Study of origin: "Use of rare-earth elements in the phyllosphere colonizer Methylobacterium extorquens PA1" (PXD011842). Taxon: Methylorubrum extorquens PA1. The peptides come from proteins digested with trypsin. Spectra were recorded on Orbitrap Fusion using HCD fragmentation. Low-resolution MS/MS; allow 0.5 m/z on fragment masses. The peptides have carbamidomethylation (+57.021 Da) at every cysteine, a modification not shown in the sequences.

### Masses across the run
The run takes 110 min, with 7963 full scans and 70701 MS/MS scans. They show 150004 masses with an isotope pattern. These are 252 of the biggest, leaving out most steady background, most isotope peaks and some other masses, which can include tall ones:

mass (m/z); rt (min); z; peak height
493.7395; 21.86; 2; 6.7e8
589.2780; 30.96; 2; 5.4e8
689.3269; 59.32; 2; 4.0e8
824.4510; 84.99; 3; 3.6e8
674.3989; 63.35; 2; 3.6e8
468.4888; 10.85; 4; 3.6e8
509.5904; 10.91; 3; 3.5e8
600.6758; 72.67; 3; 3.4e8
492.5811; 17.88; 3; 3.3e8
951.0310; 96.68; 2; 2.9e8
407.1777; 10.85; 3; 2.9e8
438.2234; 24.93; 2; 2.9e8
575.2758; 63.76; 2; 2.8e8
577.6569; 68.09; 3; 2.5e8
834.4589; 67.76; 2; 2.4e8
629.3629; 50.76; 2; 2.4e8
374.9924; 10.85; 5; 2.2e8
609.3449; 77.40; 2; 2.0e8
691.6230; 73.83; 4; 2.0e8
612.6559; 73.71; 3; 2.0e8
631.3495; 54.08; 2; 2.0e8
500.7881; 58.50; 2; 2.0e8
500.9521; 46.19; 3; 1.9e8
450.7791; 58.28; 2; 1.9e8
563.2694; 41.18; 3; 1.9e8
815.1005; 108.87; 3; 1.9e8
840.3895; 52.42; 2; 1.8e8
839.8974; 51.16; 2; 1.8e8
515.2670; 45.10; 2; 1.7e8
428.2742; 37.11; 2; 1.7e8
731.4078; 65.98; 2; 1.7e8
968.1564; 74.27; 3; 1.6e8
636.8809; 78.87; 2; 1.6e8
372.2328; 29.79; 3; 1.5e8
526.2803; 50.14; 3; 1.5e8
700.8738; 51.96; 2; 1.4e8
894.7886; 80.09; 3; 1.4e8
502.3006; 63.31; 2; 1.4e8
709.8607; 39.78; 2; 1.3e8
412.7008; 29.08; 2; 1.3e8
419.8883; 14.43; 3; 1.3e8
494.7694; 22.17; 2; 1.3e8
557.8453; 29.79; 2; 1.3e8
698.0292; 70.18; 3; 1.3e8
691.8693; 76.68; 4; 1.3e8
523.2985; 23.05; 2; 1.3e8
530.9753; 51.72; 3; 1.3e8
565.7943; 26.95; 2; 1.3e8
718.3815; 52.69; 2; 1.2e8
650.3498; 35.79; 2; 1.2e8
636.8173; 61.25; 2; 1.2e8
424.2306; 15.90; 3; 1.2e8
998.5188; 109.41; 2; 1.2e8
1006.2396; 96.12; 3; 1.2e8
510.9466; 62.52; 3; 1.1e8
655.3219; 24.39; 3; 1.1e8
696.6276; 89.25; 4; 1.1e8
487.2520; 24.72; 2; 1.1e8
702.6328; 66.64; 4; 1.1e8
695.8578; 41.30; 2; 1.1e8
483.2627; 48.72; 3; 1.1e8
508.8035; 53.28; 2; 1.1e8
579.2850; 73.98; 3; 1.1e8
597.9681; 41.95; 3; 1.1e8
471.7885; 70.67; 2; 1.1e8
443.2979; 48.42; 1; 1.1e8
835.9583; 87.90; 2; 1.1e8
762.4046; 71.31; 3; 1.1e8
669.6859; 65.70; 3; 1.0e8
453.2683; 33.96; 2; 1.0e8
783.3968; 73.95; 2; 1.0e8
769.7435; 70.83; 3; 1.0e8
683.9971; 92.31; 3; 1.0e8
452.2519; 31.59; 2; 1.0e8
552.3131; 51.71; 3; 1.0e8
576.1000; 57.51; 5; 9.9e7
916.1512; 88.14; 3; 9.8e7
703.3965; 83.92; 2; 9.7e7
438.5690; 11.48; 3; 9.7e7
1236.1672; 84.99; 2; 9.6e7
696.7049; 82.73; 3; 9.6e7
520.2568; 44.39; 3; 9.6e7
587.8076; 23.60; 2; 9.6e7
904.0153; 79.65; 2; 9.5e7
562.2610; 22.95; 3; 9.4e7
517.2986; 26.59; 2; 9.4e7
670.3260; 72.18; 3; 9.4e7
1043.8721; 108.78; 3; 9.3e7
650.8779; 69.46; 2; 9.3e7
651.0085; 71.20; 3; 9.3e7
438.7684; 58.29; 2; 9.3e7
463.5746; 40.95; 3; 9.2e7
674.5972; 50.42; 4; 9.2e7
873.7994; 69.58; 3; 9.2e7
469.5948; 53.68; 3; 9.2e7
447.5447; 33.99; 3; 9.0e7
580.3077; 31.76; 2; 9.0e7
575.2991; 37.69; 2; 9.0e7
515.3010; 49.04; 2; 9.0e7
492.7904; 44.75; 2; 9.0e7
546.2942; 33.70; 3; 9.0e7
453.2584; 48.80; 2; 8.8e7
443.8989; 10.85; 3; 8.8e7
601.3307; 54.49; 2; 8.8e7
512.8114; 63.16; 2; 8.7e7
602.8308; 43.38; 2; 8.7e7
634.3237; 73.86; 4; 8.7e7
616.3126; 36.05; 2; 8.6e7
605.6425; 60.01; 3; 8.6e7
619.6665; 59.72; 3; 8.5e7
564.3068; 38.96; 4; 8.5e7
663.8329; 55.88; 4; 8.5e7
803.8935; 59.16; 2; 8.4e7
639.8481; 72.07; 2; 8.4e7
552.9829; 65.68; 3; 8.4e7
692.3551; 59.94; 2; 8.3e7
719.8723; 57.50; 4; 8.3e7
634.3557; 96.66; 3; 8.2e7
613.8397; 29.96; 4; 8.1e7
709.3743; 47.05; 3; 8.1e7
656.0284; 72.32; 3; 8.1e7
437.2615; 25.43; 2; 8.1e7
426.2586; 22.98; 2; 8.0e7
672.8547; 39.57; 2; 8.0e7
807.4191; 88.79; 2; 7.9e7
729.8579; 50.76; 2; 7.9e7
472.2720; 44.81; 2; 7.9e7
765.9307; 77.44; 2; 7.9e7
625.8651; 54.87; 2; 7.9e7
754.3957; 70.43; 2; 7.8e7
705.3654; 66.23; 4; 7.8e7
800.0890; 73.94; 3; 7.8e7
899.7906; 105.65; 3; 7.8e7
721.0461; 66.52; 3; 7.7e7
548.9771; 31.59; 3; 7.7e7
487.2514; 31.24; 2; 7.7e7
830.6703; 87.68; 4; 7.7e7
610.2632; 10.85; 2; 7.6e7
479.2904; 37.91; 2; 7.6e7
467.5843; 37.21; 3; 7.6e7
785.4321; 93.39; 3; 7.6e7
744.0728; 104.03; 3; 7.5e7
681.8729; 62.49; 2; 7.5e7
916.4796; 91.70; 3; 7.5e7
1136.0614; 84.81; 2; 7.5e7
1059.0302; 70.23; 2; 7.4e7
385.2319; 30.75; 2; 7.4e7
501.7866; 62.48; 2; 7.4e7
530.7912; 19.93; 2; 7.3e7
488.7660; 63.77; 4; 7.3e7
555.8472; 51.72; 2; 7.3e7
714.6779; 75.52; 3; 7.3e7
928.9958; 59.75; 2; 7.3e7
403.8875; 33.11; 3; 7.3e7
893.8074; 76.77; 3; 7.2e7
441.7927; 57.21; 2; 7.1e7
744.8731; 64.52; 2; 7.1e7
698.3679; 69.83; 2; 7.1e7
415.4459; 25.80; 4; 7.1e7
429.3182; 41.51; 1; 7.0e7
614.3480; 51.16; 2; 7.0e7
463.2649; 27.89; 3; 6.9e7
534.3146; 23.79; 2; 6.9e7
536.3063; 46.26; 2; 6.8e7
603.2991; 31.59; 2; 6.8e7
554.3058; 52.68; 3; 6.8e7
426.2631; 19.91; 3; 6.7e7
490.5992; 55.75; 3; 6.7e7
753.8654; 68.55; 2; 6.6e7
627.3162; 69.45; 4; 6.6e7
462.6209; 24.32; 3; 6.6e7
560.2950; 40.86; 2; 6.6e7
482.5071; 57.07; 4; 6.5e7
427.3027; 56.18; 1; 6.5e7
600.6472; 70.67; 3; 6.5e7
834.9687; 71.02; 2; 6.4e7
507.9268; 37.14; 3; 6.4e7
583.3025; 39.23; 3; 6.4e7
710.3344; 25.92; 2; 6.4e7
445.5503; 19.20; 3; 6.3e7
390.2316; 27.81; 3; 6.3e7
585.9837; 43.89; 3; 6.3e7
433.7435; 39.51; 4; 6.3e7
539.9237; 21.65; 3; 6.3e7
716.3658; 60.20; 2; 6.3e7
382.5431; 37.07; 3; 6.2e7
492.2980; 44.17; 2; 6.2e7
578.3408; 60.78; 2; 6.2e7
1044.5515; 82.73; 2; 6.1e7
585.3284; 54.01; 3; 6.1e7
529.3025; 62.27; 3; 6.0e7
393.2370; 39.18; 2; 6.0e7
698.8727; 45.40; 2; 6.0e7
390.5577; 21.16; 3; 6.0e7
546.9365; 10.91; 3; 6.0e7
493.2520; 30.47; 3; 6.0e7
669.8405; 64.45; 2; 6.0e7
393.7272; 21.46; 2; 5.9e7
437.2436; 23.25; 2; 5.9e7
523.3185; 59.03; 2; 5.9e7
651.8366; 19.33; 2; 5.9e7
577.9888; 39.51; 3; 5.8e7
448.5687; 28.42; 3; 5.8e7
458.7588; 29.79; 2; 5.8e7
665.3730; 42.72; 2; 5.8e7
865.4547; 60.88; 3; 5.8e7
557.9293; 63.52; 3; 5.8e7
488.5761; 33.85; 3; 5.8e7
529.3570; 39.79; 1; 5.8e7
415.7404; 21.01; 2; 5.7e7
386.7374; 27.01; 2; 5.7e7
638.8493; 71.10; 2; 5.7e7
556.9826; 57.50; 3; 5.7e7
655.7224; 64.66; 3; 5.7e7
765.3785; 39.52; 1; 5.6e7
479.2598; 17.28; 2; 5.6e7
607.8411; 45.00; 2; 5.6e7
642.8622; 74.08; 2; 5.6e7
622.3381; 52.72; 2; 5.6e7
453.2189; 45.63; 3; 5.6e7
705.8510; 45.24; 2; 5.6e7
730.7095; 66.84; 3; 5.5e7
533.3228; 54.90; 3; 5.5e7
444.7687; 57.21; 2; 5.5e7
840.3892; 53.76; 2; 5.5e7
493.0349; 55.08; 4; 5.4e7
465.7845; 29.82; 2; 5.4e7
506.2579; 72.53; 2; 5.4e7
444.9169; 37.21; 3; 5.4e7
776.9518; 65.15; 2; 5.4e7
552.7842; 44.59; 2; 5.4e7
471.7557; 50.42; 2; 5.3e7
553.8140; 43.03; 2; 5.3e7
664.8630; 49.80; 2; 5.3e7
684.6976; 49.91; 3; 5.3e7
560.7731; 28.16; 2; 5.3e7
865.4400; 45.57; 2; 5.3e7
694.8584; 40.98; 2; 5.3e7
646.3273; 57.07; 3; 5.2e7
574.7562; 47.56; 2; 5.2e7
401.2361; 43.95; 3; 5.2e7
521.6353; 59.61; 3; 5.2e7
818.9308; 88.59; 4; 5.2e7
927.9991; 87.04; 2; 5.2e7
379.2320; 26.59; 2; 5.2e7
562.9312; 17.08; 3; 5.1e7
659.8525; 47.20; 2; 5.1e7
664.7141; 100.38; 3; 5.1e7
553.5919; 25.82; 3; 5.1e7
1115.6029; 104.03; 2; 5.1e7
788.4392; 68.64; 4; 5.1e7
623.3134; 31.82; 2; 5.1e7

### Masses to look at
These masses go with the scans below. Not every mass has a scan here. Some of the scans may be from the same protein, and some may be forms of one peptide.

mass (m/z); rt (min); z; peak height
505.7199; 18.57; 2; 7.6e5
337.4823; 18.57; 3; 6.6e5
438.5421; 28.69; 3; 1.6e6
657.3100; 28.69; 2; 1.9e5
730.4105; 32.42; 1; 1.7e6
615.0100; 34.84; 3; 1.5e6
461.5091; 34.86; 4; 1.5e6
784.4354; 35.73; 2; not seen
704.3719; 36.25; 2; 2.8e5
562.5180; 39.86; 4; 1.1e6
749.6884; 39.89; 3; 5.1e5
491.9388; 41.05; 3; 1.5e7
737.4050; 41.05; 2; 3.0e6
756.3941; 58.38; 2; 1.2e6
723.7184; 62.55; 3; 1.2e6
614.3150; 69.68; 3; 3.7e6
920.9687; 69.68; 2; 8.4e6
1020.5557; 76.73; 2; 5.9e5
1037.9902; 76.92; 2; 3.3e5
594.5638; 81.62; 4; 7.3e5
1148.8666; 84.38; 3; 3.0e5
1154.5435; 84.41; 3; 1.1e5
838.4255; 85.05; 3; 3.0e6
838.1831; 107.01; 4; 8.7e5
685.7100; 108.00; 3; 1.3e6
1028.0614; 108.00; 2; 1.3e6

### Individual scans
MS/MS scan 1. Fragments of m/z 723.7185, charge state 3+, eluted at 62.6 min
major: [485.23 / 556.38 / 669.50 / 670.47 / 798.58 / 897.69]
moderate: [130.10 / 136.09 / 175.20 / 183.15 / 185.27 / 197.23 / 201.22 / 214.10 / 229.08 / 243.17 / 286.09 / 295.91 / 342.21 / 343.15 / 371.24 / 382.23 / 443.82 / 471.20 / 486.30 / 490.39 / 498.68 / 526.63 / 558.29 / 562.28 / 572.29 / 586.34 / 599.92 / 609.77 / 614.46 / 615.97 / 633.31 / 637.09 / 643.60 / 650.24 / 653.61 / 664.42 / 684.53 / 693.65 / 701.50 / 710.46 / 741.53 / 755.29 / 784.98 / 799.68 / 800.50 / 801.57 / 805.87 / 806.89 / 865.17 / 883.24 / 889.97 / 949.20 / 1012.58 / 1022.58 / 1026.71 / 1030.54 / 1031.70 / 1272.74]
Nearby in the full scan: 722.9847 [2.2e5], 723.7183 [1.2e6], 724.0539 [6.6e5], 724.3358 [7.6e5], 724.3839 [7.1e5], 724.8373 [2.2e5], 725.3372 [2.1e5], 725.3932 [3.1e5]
Top candidate: VTKVADDATEIEVEIAPNVR, probability 0.99
What each peak is: y(1) at 175.20, b(2)-H2O at 183.15, b(2) at 201.22, y(3)-NH3 at 371.24, y(4) at 485.23, y(4) 13C at 486.30, y(5) at 556.38, b(11) 2+ at 572.29, b(6) at 614.46, b(12) 2+ at 637.09, y(6) at 669.50, a(7) at 701.50, y(7) at 798.58, y(7) 13C at 799.68, b(8) at 800.50, b(8) 13C at 801.57, y(8) at 897.69, b(10)-H2O at 1012.58, y(9) at 1026.71, b(10) at 1030.54, b(10) 13C at 1031.70, b(12) at 1272.74

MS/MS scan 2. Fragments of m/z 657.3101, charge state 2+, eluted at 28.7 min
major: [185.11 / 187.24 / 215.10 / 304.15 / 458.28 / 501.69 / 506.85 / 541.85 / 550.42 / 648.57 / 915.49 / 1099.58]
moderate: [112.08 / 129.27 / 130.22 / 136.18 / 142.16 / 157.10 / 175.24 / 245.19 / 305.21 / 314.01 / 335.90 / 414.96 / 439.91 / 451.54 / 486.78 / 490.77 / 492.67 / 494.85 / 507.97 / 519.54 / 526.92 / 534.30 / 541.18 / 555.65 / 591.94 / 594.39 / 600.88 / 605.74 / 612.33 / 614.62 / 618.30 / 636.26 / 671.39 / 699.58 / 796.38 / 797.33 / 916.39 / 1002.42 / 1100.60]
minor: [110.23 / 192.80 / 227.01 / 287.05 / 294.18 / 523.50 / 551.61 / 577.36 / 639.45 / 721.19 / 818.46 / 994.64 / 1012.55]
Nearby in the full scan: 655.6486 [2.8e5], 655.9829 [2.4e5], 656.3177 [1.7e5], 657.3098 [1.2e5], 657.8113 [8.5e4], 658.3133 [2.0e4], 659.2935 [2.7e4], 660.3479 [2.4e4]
Top candidate: ITPSPFHDDER, probability 0.99
What each peak is: imm(H) at 110.23, y(1)-H2O at 157.10, y(1) at 175.24, a(2) at 187.24, b(2) at 215.10, b(3)-H2O at 294.18, y(2) at 304.15, y(7) 2+ at 458.28, y(8) 2+ at 501.69, y(4) at 534.30, y(9) 2+ at 550.42, y(10) 2+ at 600.88, prec-H2O 2+ at 648.57, y(5) at 671.39, y(6) at 818.46, y(7) at 915.49, y(7) 13C at 916.39, y(8) at 1002.42, y(9) at 1099.58, y(9) 13C at 1100.60

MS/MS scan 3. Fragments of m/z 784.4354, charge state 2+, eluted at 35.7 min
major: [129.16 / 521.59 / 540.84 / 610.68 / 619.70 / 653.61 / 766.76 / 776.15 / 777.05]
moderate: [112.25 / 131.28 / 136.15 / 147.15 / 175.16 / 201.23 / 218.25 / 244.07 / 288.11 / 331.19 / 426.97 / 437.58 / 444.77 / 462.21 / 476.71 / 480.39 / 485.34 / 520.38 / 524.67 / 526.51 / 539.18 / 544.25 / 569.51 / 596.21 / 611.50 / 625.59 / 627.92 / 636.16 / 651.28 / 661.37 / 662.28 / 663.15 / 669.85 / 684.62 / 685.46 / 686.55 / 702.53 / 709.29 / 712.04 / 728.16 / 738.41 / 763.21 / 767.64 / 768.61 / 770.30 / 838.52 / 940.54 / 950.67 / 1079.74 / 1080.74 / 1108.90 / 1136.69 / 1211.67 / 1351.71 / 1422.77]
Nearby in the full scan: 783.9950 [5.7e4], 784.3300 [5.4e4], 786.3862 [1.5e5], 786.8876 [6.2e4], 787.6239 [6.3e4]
Top candidate: VMHRVDVIEGTLAK, probability 0.99
What each peak is: y(1)-H2O at 129.16, y(1) at 147.15, y(2)-NH3 at 201.23, y(2) at 218.25, y(3) at 331.19, b(11)-H2O 2+ at 610.68, b(11) 2+ at 619.70, b(6) at 738.41, b(8) at 950.67, b(9) at 1079.74, b(9) 13C at 1080.74, b(10) at 1136.69

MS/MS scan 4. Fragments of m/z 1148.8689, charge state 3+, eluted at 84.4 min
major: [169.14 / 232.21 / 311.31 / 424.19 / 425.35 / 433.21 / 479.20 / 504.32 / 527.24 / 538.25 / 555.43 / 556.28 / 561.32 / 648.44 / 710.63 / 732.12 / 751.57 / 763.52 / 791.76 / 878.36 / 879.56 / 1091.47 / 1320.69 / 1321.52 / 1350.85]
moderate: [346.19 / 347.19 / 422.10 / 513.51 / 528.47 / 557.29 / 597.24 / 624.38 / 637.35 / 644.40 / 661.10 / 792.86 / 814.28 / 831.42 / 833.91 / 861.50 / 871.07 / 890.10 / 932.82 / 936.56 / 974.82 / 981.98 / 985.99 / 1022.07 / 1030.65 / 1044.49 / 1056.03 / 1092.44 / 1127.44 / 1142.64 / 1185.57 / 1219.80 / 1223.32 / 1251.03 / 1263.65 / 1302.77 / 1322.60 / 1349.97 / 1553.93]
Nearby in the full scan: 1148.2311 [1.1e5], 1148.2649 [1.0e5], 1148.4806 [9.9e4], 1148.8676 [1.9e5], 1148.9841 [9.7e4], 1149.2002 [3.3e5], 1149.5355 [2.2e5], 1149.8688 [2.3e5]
Top candidate: PVNLMPVNAADSASLTDESIVGGDGGVDDSGASNGR, probability 0.99
What each peak is: a(2) at 169.14, y(2) at 232.21, b(3) at 311.31, y(3) at 346.19, b(4) at 424.19, b(4) 13C at 425.35, y(4) at 433.21, y(5) at 504.32, b(5)-NH3 at 538.25, b(5) at 555.43, b(5) 13C at 556.28, y(6) at 561.32, a(6) at 624.38, y(7) at 648.44, y(15) 2+ at 661.10, y(16) 2+ at 710.63, b(7) at 751.57, y(8) at 763.52, y(9)-NH3 at 861.50, y(9) at 878.36, y(20) 2+ at 932.82, b(9) at 936.56, y(22)-H2O 2+ at 1030.65, y(12) at 1091.47, y(12) 13C at 1092.44, y(26) 2+ at 1219.80, y(14) at 1263.65, y(15) at 1320.69, y(15) 13C at 1321.52

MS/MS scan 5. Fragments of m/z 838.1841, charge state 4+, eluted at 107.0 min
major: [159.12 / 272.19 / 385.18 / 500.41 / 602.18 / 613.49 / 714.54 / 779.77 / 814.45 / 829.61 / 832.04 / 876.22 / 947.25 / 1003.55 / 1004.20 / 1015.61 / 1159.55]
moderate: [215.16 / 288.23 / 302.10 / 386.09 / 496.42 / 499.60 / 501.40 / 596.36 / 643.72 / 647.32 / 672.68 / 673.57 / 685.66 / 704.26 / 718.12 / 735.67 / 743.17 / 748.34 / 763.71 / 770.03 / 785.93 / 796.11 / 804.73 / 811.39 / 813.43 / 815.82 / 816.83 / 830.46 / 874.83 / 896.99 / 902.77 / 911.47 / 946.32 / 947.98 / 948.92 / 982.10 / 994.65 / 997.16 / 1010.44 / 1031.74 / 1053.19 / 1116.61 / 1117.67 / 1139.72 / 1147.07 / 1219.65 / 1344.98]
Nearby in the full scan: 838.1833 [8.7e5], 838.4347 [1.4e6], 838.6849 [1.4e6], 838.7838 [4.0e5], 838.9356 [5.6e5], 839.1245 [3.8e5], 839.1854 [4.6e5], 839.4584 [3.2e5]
Top candidate: ITPSPFHDDERIGALTAALVETWDTLDLPR, probability 0.99
What each peak is: imm(W) at 159.12, b(2) at 215.16, y(2) at 272.19, b(5) at 496.42, y(4) at 500.41, y(5) at 613.49, y(6) at 714.54, y(7) at 829.61, y(7) 13C at 830.46, b(16) 2+ at 876.22, b(17)-H2O 2+ at 902.77, b(17) 2+ at 911.47, b(18) 2+ at 947.25, b(19)-H2O 2+ at 994.65, b(19) 2+ at 1003.55, b(9) at 1010.44, y(8) at 1015.61, b(20) 2+ at 1053.19, y(9) at 1116.61, b(21) 2+ at 1117.67, b(10) at 1139.72

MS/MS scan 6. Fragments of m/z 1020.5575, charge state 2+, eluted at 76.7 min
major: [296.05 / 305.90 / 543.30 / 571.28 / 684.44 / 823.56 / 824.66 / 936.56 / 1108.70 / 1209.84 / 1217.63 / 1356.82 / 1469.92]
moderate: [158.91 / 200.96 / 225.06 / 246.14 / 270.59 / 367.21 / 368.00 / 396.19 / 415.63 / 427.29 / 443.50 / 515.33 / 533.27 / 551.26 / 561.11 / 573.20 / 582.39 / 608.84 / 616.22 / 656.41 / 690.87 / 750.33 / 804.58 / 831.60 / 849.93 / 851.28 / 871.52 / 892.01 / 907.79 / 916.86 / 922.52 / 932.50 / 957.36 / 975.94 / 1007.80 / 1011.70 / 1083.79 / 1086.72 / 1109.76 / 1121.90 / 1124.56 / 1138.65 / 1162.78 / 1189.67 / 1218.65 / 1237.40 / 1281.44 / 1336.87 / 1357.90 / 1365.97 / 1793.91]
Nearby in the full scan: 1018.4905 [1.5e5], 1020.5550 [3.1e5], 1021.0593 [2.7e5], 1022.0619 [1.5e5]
Top candidate: SHAAGFIFTTALPPAVAAAAR, probability 0.99
What each peak is: b(2) at 225.06, y(2) at 246.14, b(3) at 296.05, b(4) at 367.21, a(5) at 396.19, a(6) at 543.30, b(6) at 571.28, a(7) at 656.41, b(7) at 684.44, y(9) at 823.56, y(9) 13C at 824.66, b(8) at 831.60, b(9) at 932.50, y(10) at 936.56, y(11) at 1007.80, prec-H2O 2+ at 1011.70, y(12) at 1108.70, y(12) 13C at 1109.76, a(12) at 1189.67, y(13) at 1209.84, b(12) at 1217.63, b(12) 13C at 1218.65, y(14) at 1356.82, y(14) 13C at 1357.90, y(15) at 1469.92

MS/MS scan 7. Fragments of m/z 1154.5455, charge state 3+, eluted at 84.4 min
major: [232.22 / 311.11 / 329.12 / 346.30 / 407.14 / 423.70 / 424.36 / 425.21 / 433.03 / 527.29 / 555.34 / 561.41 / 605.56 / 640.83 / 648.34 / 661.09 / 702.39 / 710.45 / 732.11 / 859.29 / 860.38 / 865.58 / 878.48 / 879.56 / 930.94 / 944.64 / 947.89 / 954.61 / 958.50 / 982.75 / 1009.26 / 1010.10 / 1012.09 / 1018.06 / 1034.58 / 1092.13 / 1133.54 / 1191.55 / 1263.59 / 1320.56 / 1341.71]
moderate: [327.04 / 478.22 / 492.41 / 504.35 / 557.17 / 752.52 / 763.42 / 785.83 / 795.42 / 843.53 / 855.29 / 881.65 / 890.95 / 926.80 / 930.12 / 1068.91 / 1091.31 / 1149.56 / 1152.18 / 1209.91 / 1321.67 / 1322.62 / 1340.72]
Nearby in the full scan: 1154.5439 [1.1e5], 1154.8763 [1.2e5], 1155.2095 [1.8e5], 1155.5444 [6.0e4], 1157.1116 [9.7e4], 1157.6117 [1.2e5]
Top candidate: PVNLM[Oxidation]PVNAADSASLTDESIVGGDGGVDDSGASNGR at M+1, probability 0.75 / PVNLMP[Oxidation]VNAADSASLTDESIVGGDGGVDDSGASNGR at M+1, probability 0.15
What each peak is (best match): y(2) at 232.22, b(3) at 311.11, y(3)-NH3 at 329.12, y(3) at 346.30, b(4) at 424.36, b(4) 13C at 425.21, y(4) at 433.03, y(5) at 504.35, y(6) at 561.41, y(7) at 648.34, y(15) 2+ at 661.09, y(16) 2+ at 710.45, y(8) at 763.42, y(9)-H2O at 860.38, y(9) at 878.48, y(9) 13C at 879.56, b(8) at 881.65, y(11) at 1034.58, y(14) at 1263.59, y(15) at 1320.56, y(15) 13C at 1321.67, b(28)-H2O 2+ at 1340.72

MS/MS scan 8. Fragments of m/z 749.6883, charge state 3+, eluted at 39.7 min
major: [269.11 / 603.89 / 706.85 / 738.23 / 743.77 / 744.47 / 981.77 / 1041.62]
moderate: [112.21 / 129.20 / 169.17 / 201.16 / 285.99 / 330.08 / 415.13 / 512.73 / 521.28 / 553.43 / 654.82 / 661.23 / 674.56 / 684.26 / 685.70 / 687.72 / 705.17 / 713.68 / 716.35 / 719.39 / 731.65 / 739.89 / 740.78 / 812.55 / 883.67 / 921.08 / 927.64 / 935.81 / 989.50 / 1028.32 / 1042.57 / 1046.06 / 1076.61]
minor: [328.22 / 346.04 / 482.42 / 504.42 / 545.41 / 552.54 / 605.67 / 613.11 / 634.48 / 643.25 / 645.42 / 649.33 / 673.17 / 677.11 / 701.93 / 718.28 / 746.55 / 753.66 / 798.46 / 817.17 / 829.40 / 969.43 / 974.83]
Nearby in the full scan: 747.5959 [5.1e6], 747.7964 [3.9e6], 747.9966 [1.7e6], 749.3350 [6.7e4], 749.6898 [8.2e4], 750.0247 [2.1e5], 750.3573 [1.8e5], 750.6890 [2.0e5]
Top candidate: ERPVAVCNDISCWSQNRR, probability 0.90
What each peak is: b(2)-NH3 at 269.11, b(2) at 285.99, b(4) at 482.42, b(9) 2+ at 521.28, b(5) at 553.43, y(9) 2+ at 603.89, b(6)-H2O at 634.48, y(16) 3+ at 654.82, y(10) 2+ at 661.23, y(17) 3+ at 706.85, prec-H2O 3+ at 743.77, y(12) 2+ at 798.46, b(7) at 812.55, y(14) 2+ at 883.67, y(16) 2+ at 981.77, y(7)-NH3 at 989.50, b(9) at 1041.62, b(9) 13C at 1042.57

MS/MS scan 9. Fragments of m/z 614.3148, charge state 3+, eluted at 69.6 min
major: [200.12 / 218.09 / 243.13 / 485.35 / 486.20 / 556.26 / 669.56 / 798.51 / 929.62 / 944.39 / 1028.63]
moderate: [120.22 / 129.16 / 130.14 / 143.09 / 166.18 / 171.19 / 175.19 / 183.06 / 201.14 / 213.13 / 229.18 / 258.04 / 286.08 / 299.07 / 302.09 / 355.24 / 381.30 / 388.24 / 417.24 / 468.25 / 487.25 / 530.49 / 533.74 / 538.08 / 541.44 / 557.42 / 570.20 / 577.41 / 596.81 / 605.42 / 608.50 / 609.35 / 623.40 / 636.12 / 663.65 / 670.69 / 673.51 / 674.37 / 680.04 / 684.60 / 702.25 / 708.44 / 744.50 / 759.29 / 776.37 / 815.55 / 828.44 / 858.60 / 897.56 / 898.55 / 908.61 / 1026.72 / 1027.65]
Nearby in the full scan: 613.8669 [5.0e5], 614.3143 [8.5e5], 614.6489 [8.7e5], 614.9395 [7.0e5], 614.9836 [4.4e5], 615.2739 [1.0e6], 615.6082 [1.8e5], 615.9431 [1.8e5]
Relative to scan 1, the neutral mass is about 328.21 Da lighter. Shared peaks include that scan's y(1), y(4), y(5), y(6), y(7), y(8) and y(9). Moved by the same mass: that scan's b(6) to 286.08 (b(3) here), b(10) to 702.25 (b(7) here), b(12) to 944.39 (b(9) here).
Top candidate: VADDATEIEVEIAPNVR, probability 0.99
What each peak is: a(2) at 143.09, b(2) at 171.19, y(1) at 175.19, b(3) at 286.08, y(3) at 388.24, y(4)-NH3 at 468.25, y(4) at 485.35, y(4) 13C at 486.20, y(5) at 556.26, y(5) 13C at 557.42, prec-H2O 3+ at 608.50, y(6) at 669.56, y(6) 13C at 670.69, b(7) at 702.25, y(7) at 798.51, b(8) at 815.55, y(8) at 897.56, y(8) 13C at 898.55, b(9) at 944.39, y(9) at 1026.72

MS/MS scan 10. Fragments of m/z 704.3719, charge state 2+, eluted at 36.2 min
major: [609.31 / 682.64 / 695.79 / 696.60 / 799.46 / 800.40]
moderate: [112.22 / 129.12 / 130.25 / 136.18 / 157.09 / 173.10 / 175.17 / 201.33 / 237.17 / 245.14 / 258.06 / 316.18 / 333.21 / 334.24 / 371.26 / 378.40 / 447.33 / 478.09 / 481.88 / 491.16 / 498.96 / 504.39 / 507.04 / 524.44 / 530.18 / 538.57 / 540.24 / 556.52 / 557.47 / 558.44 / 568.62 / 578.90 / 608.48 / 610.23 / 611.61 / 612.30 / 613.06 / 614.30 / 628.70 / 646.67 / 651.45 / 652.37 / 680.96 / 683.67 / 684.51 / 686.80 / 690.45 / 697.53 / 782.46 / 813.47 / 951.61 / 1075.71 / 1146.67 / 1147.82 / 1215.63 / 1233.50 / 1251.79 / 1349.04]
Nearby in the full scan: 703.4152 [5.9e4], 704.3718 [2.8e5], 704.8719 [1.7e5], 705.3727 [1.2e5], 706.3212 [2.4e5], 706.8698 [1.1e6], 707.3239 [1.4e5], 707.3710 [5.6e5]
Top candidate: RAQTVQDYLASR, probability 0.99
What each peak is: a(1) at 129.12, imm(Y) at 136.18, y(1)-H2O at 157.09, y(1) at 175.17, y(2)-NH3 at 245.14, y(3)-NH3 at 316.18, y(3) at 333.21, b(5) at 556.52, y(5) at 609.31, y(5) 13C at 610.23, prec-H2O 2+ at 695.79, b(7)-NH3 at 782.46, b(7) at 799.46, b(7) 13C at 800.40, y(8) at 951.61, b(9) at 1075.71, b(10) at 1146.67, b(10) 13C at 1147.82, b(11)-H2O at 1215.63, y(11) at 1251.79

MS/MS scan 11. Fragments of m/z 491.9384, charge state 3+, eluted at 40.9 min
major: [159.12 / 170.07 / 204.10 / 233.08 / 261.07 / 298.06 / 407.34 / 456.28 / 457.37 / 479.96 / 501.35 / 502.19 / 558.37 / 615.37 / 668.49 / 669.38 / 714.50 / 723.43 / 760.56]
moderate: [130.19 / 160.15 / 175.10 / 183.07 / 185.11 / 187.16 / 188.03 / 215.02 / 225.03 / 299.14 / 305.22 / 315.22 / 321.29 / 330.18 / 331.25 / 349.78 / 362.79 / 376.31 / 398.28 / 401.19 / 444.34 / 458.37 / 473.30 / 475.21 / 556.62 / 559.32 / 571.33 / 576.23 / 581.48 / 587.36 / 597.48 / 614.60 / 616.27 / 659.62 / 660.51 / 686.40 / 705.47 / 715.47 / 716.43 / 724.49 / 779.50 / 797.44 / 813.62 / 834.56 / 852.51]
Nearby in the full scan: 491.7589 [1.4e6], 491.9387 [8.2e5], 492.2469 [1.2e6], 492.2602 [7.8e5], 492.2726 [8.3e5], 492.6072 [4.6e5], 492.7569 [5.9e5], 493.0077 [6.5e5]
Top candidate: REDTIVTTGGLVGR, probability 0.99
What each peak is: y(1) at 175.10, y(7) 2+ at 330.18, y(3) at 331.25, b(3) at 401.19, y(4) at 444.34, y(5) at 501.35, b(4) at 502.19, y(6) at 558.37, y(6) 13C at 559.32, a(5) at 587.36, b(5)-H2O at 597.48, b(5) at 615.37, b(5) 13C at 616.27, y(13) 2+ or y(7) at 659.62, a(6) at 686.40, b(6) at 714.50, b(6) 13C at 715.47, y(8) at 760.56, b(7)-H2O at 797.44

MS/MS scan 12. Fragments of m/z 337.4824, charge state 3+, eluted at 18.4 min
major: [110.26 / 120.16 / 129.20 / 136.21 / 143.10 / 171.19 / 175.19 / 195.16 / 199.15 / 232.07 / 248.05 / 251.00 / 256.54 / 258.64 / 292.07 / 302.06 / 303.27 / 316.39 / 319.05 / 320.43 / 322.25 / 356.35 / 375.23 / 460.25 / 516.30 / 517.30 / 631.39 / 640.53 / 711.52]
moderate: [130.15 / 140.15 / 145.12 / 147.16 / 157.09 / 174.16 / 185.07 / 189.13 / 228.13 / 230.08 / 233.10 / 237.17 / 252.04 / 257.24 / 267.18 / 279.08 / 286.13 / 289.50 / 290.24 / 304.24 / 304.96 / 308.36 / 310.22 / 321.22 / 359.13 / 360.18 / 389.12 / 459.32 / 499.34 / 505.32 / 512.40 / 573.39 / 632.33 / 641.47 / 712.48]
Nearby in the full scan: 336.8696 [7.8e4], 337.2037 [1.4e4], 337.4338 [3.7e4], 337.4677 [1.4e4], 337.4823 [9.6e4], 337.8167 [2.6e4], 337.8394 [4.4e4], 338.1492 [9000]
Top candidate: TDYDGHFR, probability 0.98
What each peak is: imm(H) at 110.26, imm(F) at 120.16, imm(Y) at 136.21, y(1) at 175.19, a(2) at 189.13, b(2)-H2O at 199.15, b(4) 2+ at 248.05, y(4) 2+ at 258.64, y(5) 2+ at 316.39, y(2) at 322.25, y(3) at 459.32, y(4) at 516.30, y(4) 13C at 517.30, y(5) at 631.39, y(5) 13C at 632.33

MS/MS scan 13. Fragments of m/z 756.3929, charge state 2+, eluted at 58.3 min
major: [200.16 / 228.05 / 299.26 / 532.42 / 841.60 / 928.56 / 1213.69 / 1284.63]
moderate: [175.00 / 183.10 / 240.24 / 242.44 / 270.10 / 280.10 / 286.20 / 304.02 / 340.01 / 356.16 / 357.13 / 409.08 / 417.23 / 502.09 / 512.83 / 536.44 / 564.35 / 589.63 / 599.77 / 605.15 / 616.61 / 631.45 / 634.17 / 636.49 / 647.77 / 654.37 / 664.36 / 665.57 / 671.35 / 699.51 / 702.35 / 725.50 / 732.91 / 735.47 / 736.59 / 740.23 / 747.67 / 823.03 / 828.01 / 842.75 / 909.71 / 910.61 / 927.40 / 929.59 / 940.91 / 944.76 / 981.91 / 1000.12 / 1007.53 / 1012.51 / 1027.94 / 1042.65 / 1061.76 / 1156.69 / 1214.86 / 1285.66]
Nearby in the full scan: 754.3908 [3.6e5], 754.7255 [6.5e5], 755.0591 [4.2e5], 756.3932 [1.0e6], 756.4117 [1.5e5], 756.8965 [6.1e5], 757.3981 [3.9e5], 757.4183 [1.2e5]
Top candidate: NIAGNNSPLVDLER, probability 0.99
What each peak is: y(1) at 175.00, a(2) at 200.16, b(2) at 228.05, y(2)-H2O at 286.20, b(3) at 299.26, y(2) at 304.02, b(4) at 356.16, y(3) at 417.23, y(4) at 532.42, y(5) at 631.45, y(12)-H2O 2+ at 634.17, b(7)-NH3 at 654.37, b(7) at 671.35, y(13) 2+ at 699.51, prec-H2O 2+ at 747.67, y(7) at 841.60, y(7) 13C at 842.75, y(8)-H2O at 910.61, y(8) at 928.56, y(8) 13C at 929.59, y(9) at 1042.65, y(10) at 1156.69, y(11) at 1213.69, y(11) 13C at 1214.86, y(12) at 1284.63, y(12) 13C at 1285.66

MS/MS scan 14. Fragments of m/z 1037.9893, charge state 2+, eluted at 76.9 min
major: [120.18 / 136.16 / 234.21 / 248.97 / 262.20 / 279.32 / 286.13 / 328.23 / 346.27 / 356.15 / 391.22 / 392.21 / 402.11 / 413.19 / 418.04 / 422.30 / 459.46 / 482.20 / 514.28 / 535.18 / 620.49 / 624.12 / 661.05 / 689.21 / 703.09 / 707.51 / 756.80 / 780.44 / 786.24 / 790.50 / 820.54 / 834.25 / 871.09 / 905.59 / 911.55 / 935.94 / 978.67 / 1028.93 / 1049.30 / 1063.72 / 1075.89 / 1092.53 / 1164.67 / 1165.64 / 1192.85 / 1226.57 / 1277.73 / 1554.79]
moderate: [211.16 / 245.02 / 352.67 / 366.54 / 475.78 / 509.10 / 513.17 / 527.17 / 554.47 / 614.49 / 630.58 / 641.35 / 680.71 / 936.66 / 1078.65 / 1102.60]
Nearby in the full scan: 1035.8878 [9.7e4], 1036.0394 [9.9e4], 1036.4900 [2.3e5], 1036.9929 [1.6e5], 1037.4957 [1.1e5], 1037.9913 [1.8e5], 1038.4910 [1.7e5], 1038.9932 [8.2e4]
Top candidate: GFGCVGGYITGTATLCDAVR, probability 0.99
What each peak is: imm(F) at 120.18, imm(Y) at 136.16, a(3) at 234.21, b(3) at 262.20, y(3)-NH3 at 328.23, b(4) at 422.30, y(5) at 620.49, y(12)-H2O 2+ at 630.58, b(8)-H2O at 780.44, y(8) at 905.59, b(9) at 911.55, y(18) 2+ at 935.94, prec-H2O 2+ at 1028.93, y(10) at 1063.72, y(11) at 1164.67, y(11) 13C at 1165.64, y(12) at 1277.73, y(15) at 1554.79

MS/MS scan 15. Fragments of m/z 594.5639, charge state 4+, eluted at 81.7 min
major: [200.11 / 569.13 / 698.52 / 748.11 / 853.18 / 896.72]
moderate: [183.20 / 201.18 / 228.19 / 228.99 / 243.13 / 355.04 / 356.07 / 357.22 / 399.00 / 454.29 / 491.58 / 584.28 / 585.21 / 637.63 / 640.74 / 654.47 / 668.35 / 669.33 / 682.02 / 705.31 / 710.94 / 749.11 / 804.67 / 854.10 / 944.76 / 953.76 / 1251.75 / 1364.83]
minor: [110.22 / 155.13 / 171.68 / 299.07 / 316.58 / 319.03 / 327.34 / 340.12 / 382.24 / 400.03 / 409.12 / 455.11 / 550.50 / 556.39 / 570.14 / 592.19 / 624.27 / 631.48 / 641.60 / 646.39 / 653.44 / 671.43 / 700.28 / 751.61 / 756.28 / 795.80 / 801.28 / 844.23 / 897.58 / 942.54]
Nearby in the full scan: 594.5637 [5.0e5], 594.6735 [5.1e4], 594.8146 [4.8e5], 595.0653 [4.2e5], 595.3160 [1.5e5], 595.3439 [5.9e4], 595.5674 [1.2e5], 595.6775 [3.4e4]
Against scan 13, the neutral mass is about 863.46 Da heavier. Shared peaks include scan 13's b(2), b(3), b(4) and b(7).
Top candidate: NIAGNNSPLVDLERELADLHGK, probability 0.99
What each peak is: imm(H) at 110.22, a(2) at 200.11, b(2) at 228.19, b(3) at 299.07, b(4) at 356.07, y(4) at 454.29, y(4) 13C at 455.11, y(5) or y(15) 3+ at 569.13, b(6) at 584.28, y(11) 2+ at 640.74, b(7) at 671.43, y(12) 2+ at 698.52, y(13) 2+ at 748.11, y(14) 2+ at 804.67, y(15) 2+ at 853.18, y(16) 2+ at 896.72, y(17) 2+ at 953.76

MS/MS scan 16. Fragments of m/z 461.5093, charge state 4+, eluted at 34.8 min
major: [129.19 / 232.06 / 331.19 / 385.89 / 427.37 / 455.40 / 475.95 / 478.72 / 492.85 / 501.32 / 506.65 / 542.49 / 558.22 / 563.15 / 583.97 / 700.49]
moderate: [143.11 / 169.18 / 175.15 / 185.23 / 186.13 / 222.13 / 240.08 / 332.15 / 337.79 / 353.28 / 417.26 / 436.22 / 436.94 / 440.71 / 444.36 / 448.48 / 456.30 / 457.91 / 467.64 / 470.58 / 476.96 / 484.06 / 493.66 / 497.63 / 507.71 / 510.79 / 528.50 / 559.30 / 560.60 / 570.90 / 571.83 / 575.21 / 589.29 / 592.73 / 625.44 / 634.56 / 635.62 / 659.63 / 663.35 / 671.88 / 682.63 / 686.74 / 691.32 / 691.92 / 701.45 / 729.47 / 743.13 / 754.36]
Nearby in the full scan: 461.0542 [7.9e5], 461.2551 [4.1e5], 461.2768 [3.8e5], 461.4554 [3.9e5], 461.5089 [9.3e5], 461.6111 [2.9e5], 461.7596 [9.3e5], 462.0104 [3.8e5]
Against scan 11, this peptide measures about 369.21 Da heavier. Shared peaks include scan 11's y(1), y(3), y(4), y(5) and y(6).
Top candidate: NVRREDTIVTTGGLVGR, probability 0.99
What each peak is: y(1) at 175.15, y(2) at 232.06, y(3) at 331.19, b(6) 2+ at 385.89, b(7) 2+ at 436.22, y(4) at 444.36, b(8) 2+ at 492.85, y(5) at 501.32, b(9) 2+ at 542.49, y(6) at 558.22, y(6) 13C at 559.30, b(10)-H2O 2+ at 583.97, b(10) 2+ at 592.73, b(12) 2+ at 671.88, b(13) 2+ at 700.49

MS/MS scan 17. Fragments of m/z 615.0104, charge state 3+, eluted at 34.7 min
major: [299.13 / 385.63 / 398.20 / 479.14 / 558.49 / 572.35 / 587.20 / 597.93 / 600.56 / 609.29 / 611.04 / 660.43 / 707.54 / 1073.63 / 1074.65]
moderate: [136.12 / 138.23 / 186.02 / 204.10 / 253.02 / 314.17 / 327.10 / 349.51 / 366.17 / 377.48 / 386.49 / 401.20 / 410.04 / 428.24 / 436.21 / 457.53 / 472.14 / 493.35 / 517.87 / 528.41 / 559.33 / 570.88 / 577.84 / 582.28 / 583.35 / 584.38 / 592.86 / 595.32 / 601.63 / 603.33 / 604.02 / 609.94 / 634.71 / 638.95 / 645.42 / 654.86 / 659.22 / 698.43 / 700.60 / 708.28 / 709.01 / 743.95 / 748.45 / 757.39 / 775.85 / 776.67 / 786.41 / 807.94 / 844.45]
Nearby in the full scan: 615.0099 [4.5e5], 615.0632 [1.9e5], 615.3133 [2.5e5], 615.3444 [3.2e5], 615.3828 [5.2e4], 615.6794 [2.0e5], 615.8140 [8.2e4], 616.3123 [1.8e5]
Same neutral mass as scan 16, in a different charge state and at about the same time. The peaks in common include scan 16's b(6) 2+, b(7) 2+, b(10) 2+, b(13) 2+ and y(6).
Top candidate: NVRREDTIVTTGGLVGR, probability 0.95
What each peak is: a(2) or b(3) 2+ at 186.02, y(3)-NH3 at 314.17, b(6) 2+ at 385.63, b(7) 2+ at 436.21, y(6) at 558.49, y(6) 13C at 559.33, b(10) 2+ at 592.86, y(12) 2+ at 595.32, prec-H2O 3+ at 609.29, y(7) or y(13) 2+ at 659.22, b(13) 2+ at 700.60, b(14) 2+ at 757.39, y(11) at 1073.63

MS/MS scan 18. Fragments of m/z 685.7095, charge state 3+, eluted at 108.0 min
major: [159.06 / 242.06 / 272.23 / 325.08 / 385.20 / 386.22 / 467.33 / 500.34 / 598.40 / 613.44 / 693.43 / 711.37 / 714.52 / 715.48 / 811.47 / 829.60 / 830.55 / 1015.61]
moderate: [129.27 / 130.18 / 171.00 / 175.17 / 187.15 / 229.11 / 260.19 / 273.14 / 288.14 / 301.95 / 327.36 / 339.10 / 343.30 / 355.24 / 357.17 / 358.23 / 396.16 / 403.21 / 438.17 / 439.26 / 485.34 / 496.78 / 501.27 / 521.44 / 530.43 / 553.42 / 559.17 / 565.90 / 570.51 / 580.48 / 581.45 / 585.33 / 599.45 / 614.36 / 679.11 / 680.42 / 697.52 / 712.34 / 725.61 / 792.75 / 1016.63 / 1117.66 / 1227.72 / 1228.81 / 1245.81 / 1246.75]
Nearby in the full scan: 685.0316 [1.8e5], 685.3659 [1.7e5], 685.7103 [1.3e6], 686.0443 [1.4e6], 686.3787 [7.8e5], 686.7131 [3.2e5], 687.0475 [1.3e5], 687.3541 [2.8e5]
Compared with scan 5, the neutral mass is about 1294.60 Da lighter. Recurring here: that scan's y(2), y(4), y(5), y(6), y(7) and y(8).
Top candidate: IGALTAALVETWDTLDLPR, probability 0.99
What each peak is: imm(W) at 159.06, y(1) at 175.17, b(3) at 242.06, y(2) at 272.23, b(4) at 355.24, y(3) at 385.20, y(4) at 500.34, y(4) 13C at 501.27, y(9) 2+ at 559.17, b(7)-H2O at 580.48, b(7)-H2O 13C at 581.45, b(7) at 598.40, b(7) 13C at 599.45, y(5) at 613.44, y(5) 13C at 614.36, b(8)-H2O at 693.43, b(8) at 711.37, b(8) 13C at 712.34, y(6) at 714.52, y(7)-H2O at 811.47, y(7) at 829.60, y(7) 13C at 830.55, y(8) at 1015.61, y(8) 13C at 1016.63

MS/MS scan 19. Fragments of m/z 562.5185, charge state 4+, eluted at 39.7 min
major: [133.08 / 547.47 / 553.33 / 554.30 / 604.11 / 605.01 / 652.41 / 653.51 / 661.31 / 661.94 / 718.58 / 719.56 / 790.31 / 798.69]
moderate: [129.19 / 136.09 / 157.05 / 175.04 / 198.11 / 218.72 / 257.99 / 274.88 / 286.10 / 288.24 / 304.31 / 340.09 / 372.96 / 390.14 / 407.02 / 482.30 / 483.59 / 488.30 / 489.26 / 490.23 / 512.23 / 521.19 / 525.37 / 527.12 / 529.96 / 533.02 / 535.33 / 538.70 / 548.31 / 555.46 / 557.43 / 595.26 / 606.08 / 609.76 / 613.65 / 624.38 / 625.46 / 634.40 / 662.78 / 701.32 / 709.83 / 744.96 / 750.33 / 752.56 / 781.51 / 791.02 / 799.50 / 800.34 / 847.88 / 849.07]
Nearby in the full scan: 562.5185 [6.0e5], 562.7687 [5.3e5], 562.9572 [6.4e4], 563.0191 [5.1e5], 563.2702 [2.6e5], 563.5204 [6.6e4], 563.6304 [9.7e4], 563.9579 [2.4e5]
The same neutral mass as scan 8, at another charge and at about the same time. Recurring here: scan 8's b(2), b(4), b(5), b(9) 2+, y(9) 2+, y(10) 2+ and y(12) 2+.
Top candidate: ERPVAVCNDISCWSQNRR, probability 0.99
What each peak is: y(1) at 175.04, b(2) at 286.10, b(4) at 482.30, b(9) 2+ at 521.19, a(5) at 525.37, b(5)-H2O at 535.33, y(8) 2+ at 547.47, b(5) at 553.33, b(5) 13C at 554.30, y(9) 2+ at 604.11, a(6) at 624.38, b(6)-H2O at 634.40, b(6) at 652.41, y(10) 2+ at 661.31, b(12) 2+ at 701.32, y(11) 2+ at 718.58, y(12) 2+ at 798.69, y(13) 2+ at 847.88

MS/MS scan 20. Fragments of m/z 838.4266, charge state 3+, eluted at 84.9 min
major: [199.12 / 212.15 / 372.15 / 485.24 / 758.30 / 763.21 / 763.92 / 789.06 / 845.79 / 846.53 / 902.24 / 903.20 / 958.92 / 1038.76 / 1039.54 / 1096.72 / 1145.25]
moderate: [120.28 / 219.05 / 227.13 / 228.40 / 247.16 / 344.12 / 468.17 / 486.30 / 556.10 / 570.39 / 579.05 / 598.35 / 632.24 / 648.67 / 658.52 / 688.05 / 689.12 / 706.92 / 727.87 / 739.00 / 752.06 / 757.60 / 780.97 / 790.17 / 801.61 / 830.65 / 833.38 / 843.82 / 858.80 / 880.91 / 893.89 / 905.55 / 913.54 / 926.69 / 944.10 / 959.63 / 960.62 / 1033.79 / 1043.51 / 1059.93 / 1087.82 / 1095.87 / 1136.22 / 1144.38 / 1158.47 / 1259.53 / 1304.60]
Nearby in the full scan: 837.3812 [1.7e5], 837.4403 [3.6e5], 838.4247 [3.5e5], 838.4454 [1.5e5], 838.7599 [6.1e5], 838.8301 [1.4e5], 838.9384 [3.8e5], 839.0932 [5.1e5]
Top candidate: LLPNCLILSDAFNHNSMIEGVR, probability 0.90
What each peak is: imm(F) at 120.28, a(2) at 199.12, b(2) at 227.13, y(10) 2+ at 579.05, b(5) at 598.35, y(12) 2+ at 688.05, y(20) 3+ at 763.21, y(14) 2+ at 789.06, y(15) 2+ at 845.79, y(16) 2+ at 902.24, y(8) or b(16) 2+ at 905.55, y(17) 2+ at 958.92, y(18) 2+ at 1038.76, y(19) 2+ at 1095.87, y(20) 2+ at 1144.38

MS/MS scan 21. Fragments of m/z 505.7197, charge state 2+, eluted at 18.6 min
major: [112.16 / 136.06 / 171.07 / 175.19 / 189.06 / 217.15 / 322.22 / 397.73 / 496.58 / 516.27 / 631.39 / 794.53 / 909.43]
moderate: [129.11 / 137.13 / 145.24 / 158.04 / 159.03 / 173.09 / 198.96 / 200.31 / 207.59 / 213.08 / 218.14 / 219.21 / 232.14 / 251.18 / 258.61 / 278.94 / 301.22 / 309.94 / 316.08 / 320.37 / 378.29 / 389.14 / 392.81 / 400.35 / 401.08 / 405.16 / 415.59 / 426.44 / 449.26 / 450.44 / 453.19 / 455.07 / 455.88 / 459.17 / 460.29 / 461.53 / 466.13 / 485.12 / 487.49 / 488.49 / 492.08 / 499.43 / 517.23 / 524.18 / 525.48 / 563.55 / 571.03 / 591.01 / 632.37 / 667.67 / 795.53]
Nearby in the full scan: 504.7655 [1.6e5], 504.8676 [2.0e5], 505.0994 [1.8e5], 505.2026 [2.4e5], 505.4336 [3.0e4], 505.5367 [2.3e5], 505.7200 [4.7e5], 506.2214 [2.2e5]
Same neutral mass as scan 12, in a different charge state and at about the same time. The peaks in common include that scan's y(1), y(2), y(3), y(4) and y(5).
Top candidate: TDYDGHFR, probability 0.99
What each peak is: imm(Y) at 136.06, y(1) at 175.19, a(2) at 189.06, b(2) at 217.15, y(2) at 322.22, y(6) 2+ at 397.73, y(3) at 459.17, y(4) at 516.27, y(4) 13C at 517.23, y(5) at 631.39, y(5) 13C at 632.37, y(6) at 794.53, y(6) 13C at 795.53, y(7) at 909.43

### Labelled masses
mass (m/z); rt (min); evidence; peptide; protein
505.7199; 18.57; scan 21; TDYDGHFR; hemA
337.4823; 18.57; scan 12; TDYDGHFR; hemA
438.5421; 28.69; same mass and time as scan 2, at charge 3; ITPSPFHDDER; hemA
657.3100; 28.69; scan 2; ITPSPFHDDER; hemA
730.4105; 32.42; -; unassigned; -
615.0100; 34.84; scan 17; NVRREDTIVTTGGLVGR; yajC
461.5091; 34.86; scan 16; NVRREDTIVTTGGLVGR; yajC
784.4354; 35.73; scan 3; VMHRVDVIEGTLAK; hemA
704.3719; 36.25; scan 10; RAQTVQDYLASR; pal
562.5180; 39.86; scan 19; ERPVAVCNDISCWSQNRR; pal
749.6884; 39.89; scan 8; ERPVAVCNDISCWSQNRR; pal
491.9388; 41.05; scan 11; REDTIVTTGGLVGR; yajC
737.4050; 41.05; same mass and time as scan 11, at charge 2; REDTIVTTGGLVGR; yajC
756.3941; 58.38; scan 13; NIAGNNSPLVDLER; hemA
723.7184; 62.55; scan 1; VTKVADDATEIEVEIAPNVR; yajC
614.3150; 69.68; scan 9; VADDATEIEVEIAPNVR; yajC
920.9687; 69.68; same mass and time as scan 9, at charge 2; VADDATEIEVEIAPNVR; yajC
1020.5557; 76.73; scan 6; SHAAGFIFTTALPPAVAAAAR; hemA
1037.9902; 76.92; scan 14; GFGCVGGYITGTATLCDAVR; hemA
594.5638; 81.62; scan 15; NIAGNNSPLVDLERELADLHGK; hemA
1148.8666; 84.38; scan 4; PVNLMPVNAADSASLTDESIVGGDGGVDDSGASNGR; hemA
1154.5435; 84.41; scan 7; PVNLM[Oxidation]PVNAADSASLTDESIVGGDGGVDDSGASNGR at M+1 (site uncertain); hemA
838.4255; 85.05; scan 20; LLPNCLILSDAFNHNSMIEGVR; hemA
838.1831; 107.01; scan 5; ITPSPFHDDERIGALTAALVETWDTLDLPR; hemA
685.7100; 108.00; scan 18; IGALTAALVETWDTLDLPR; hemA
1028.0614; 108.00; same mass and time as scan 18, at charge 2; IGALTAALVETWDTLDLPR; hemA

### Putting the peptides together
- Scans 1, 9, 11, 16 and 17: 4 peptides of Sec translocon accessory complex subunit YajC (yajC, A0A1S1PBT6, Methylorubrum extorquens). These scans cover residues 53-89 of its 110 residues.
- Scans 2, 3, 4, 5, 6, 7, 12, 13, 14, 15, 18, 20 and 21: 11 peptides of 5-aminolevulinate synthase (hemA, A0A1P8QV92, Methylorubrum extorquens). These scans cover residues 2-37, 52-59, 136-157, 180-201, 285-339 and 423-452 of its 462 residues.
- Scans 8, 10 and 19: 2 peptides of Peptidoglycan-associated lipoprotein (pal, A0AAX3WF52, Methylorubrum extorquens). These scans cover residues 116-127 and 142-159 of its 170 residues.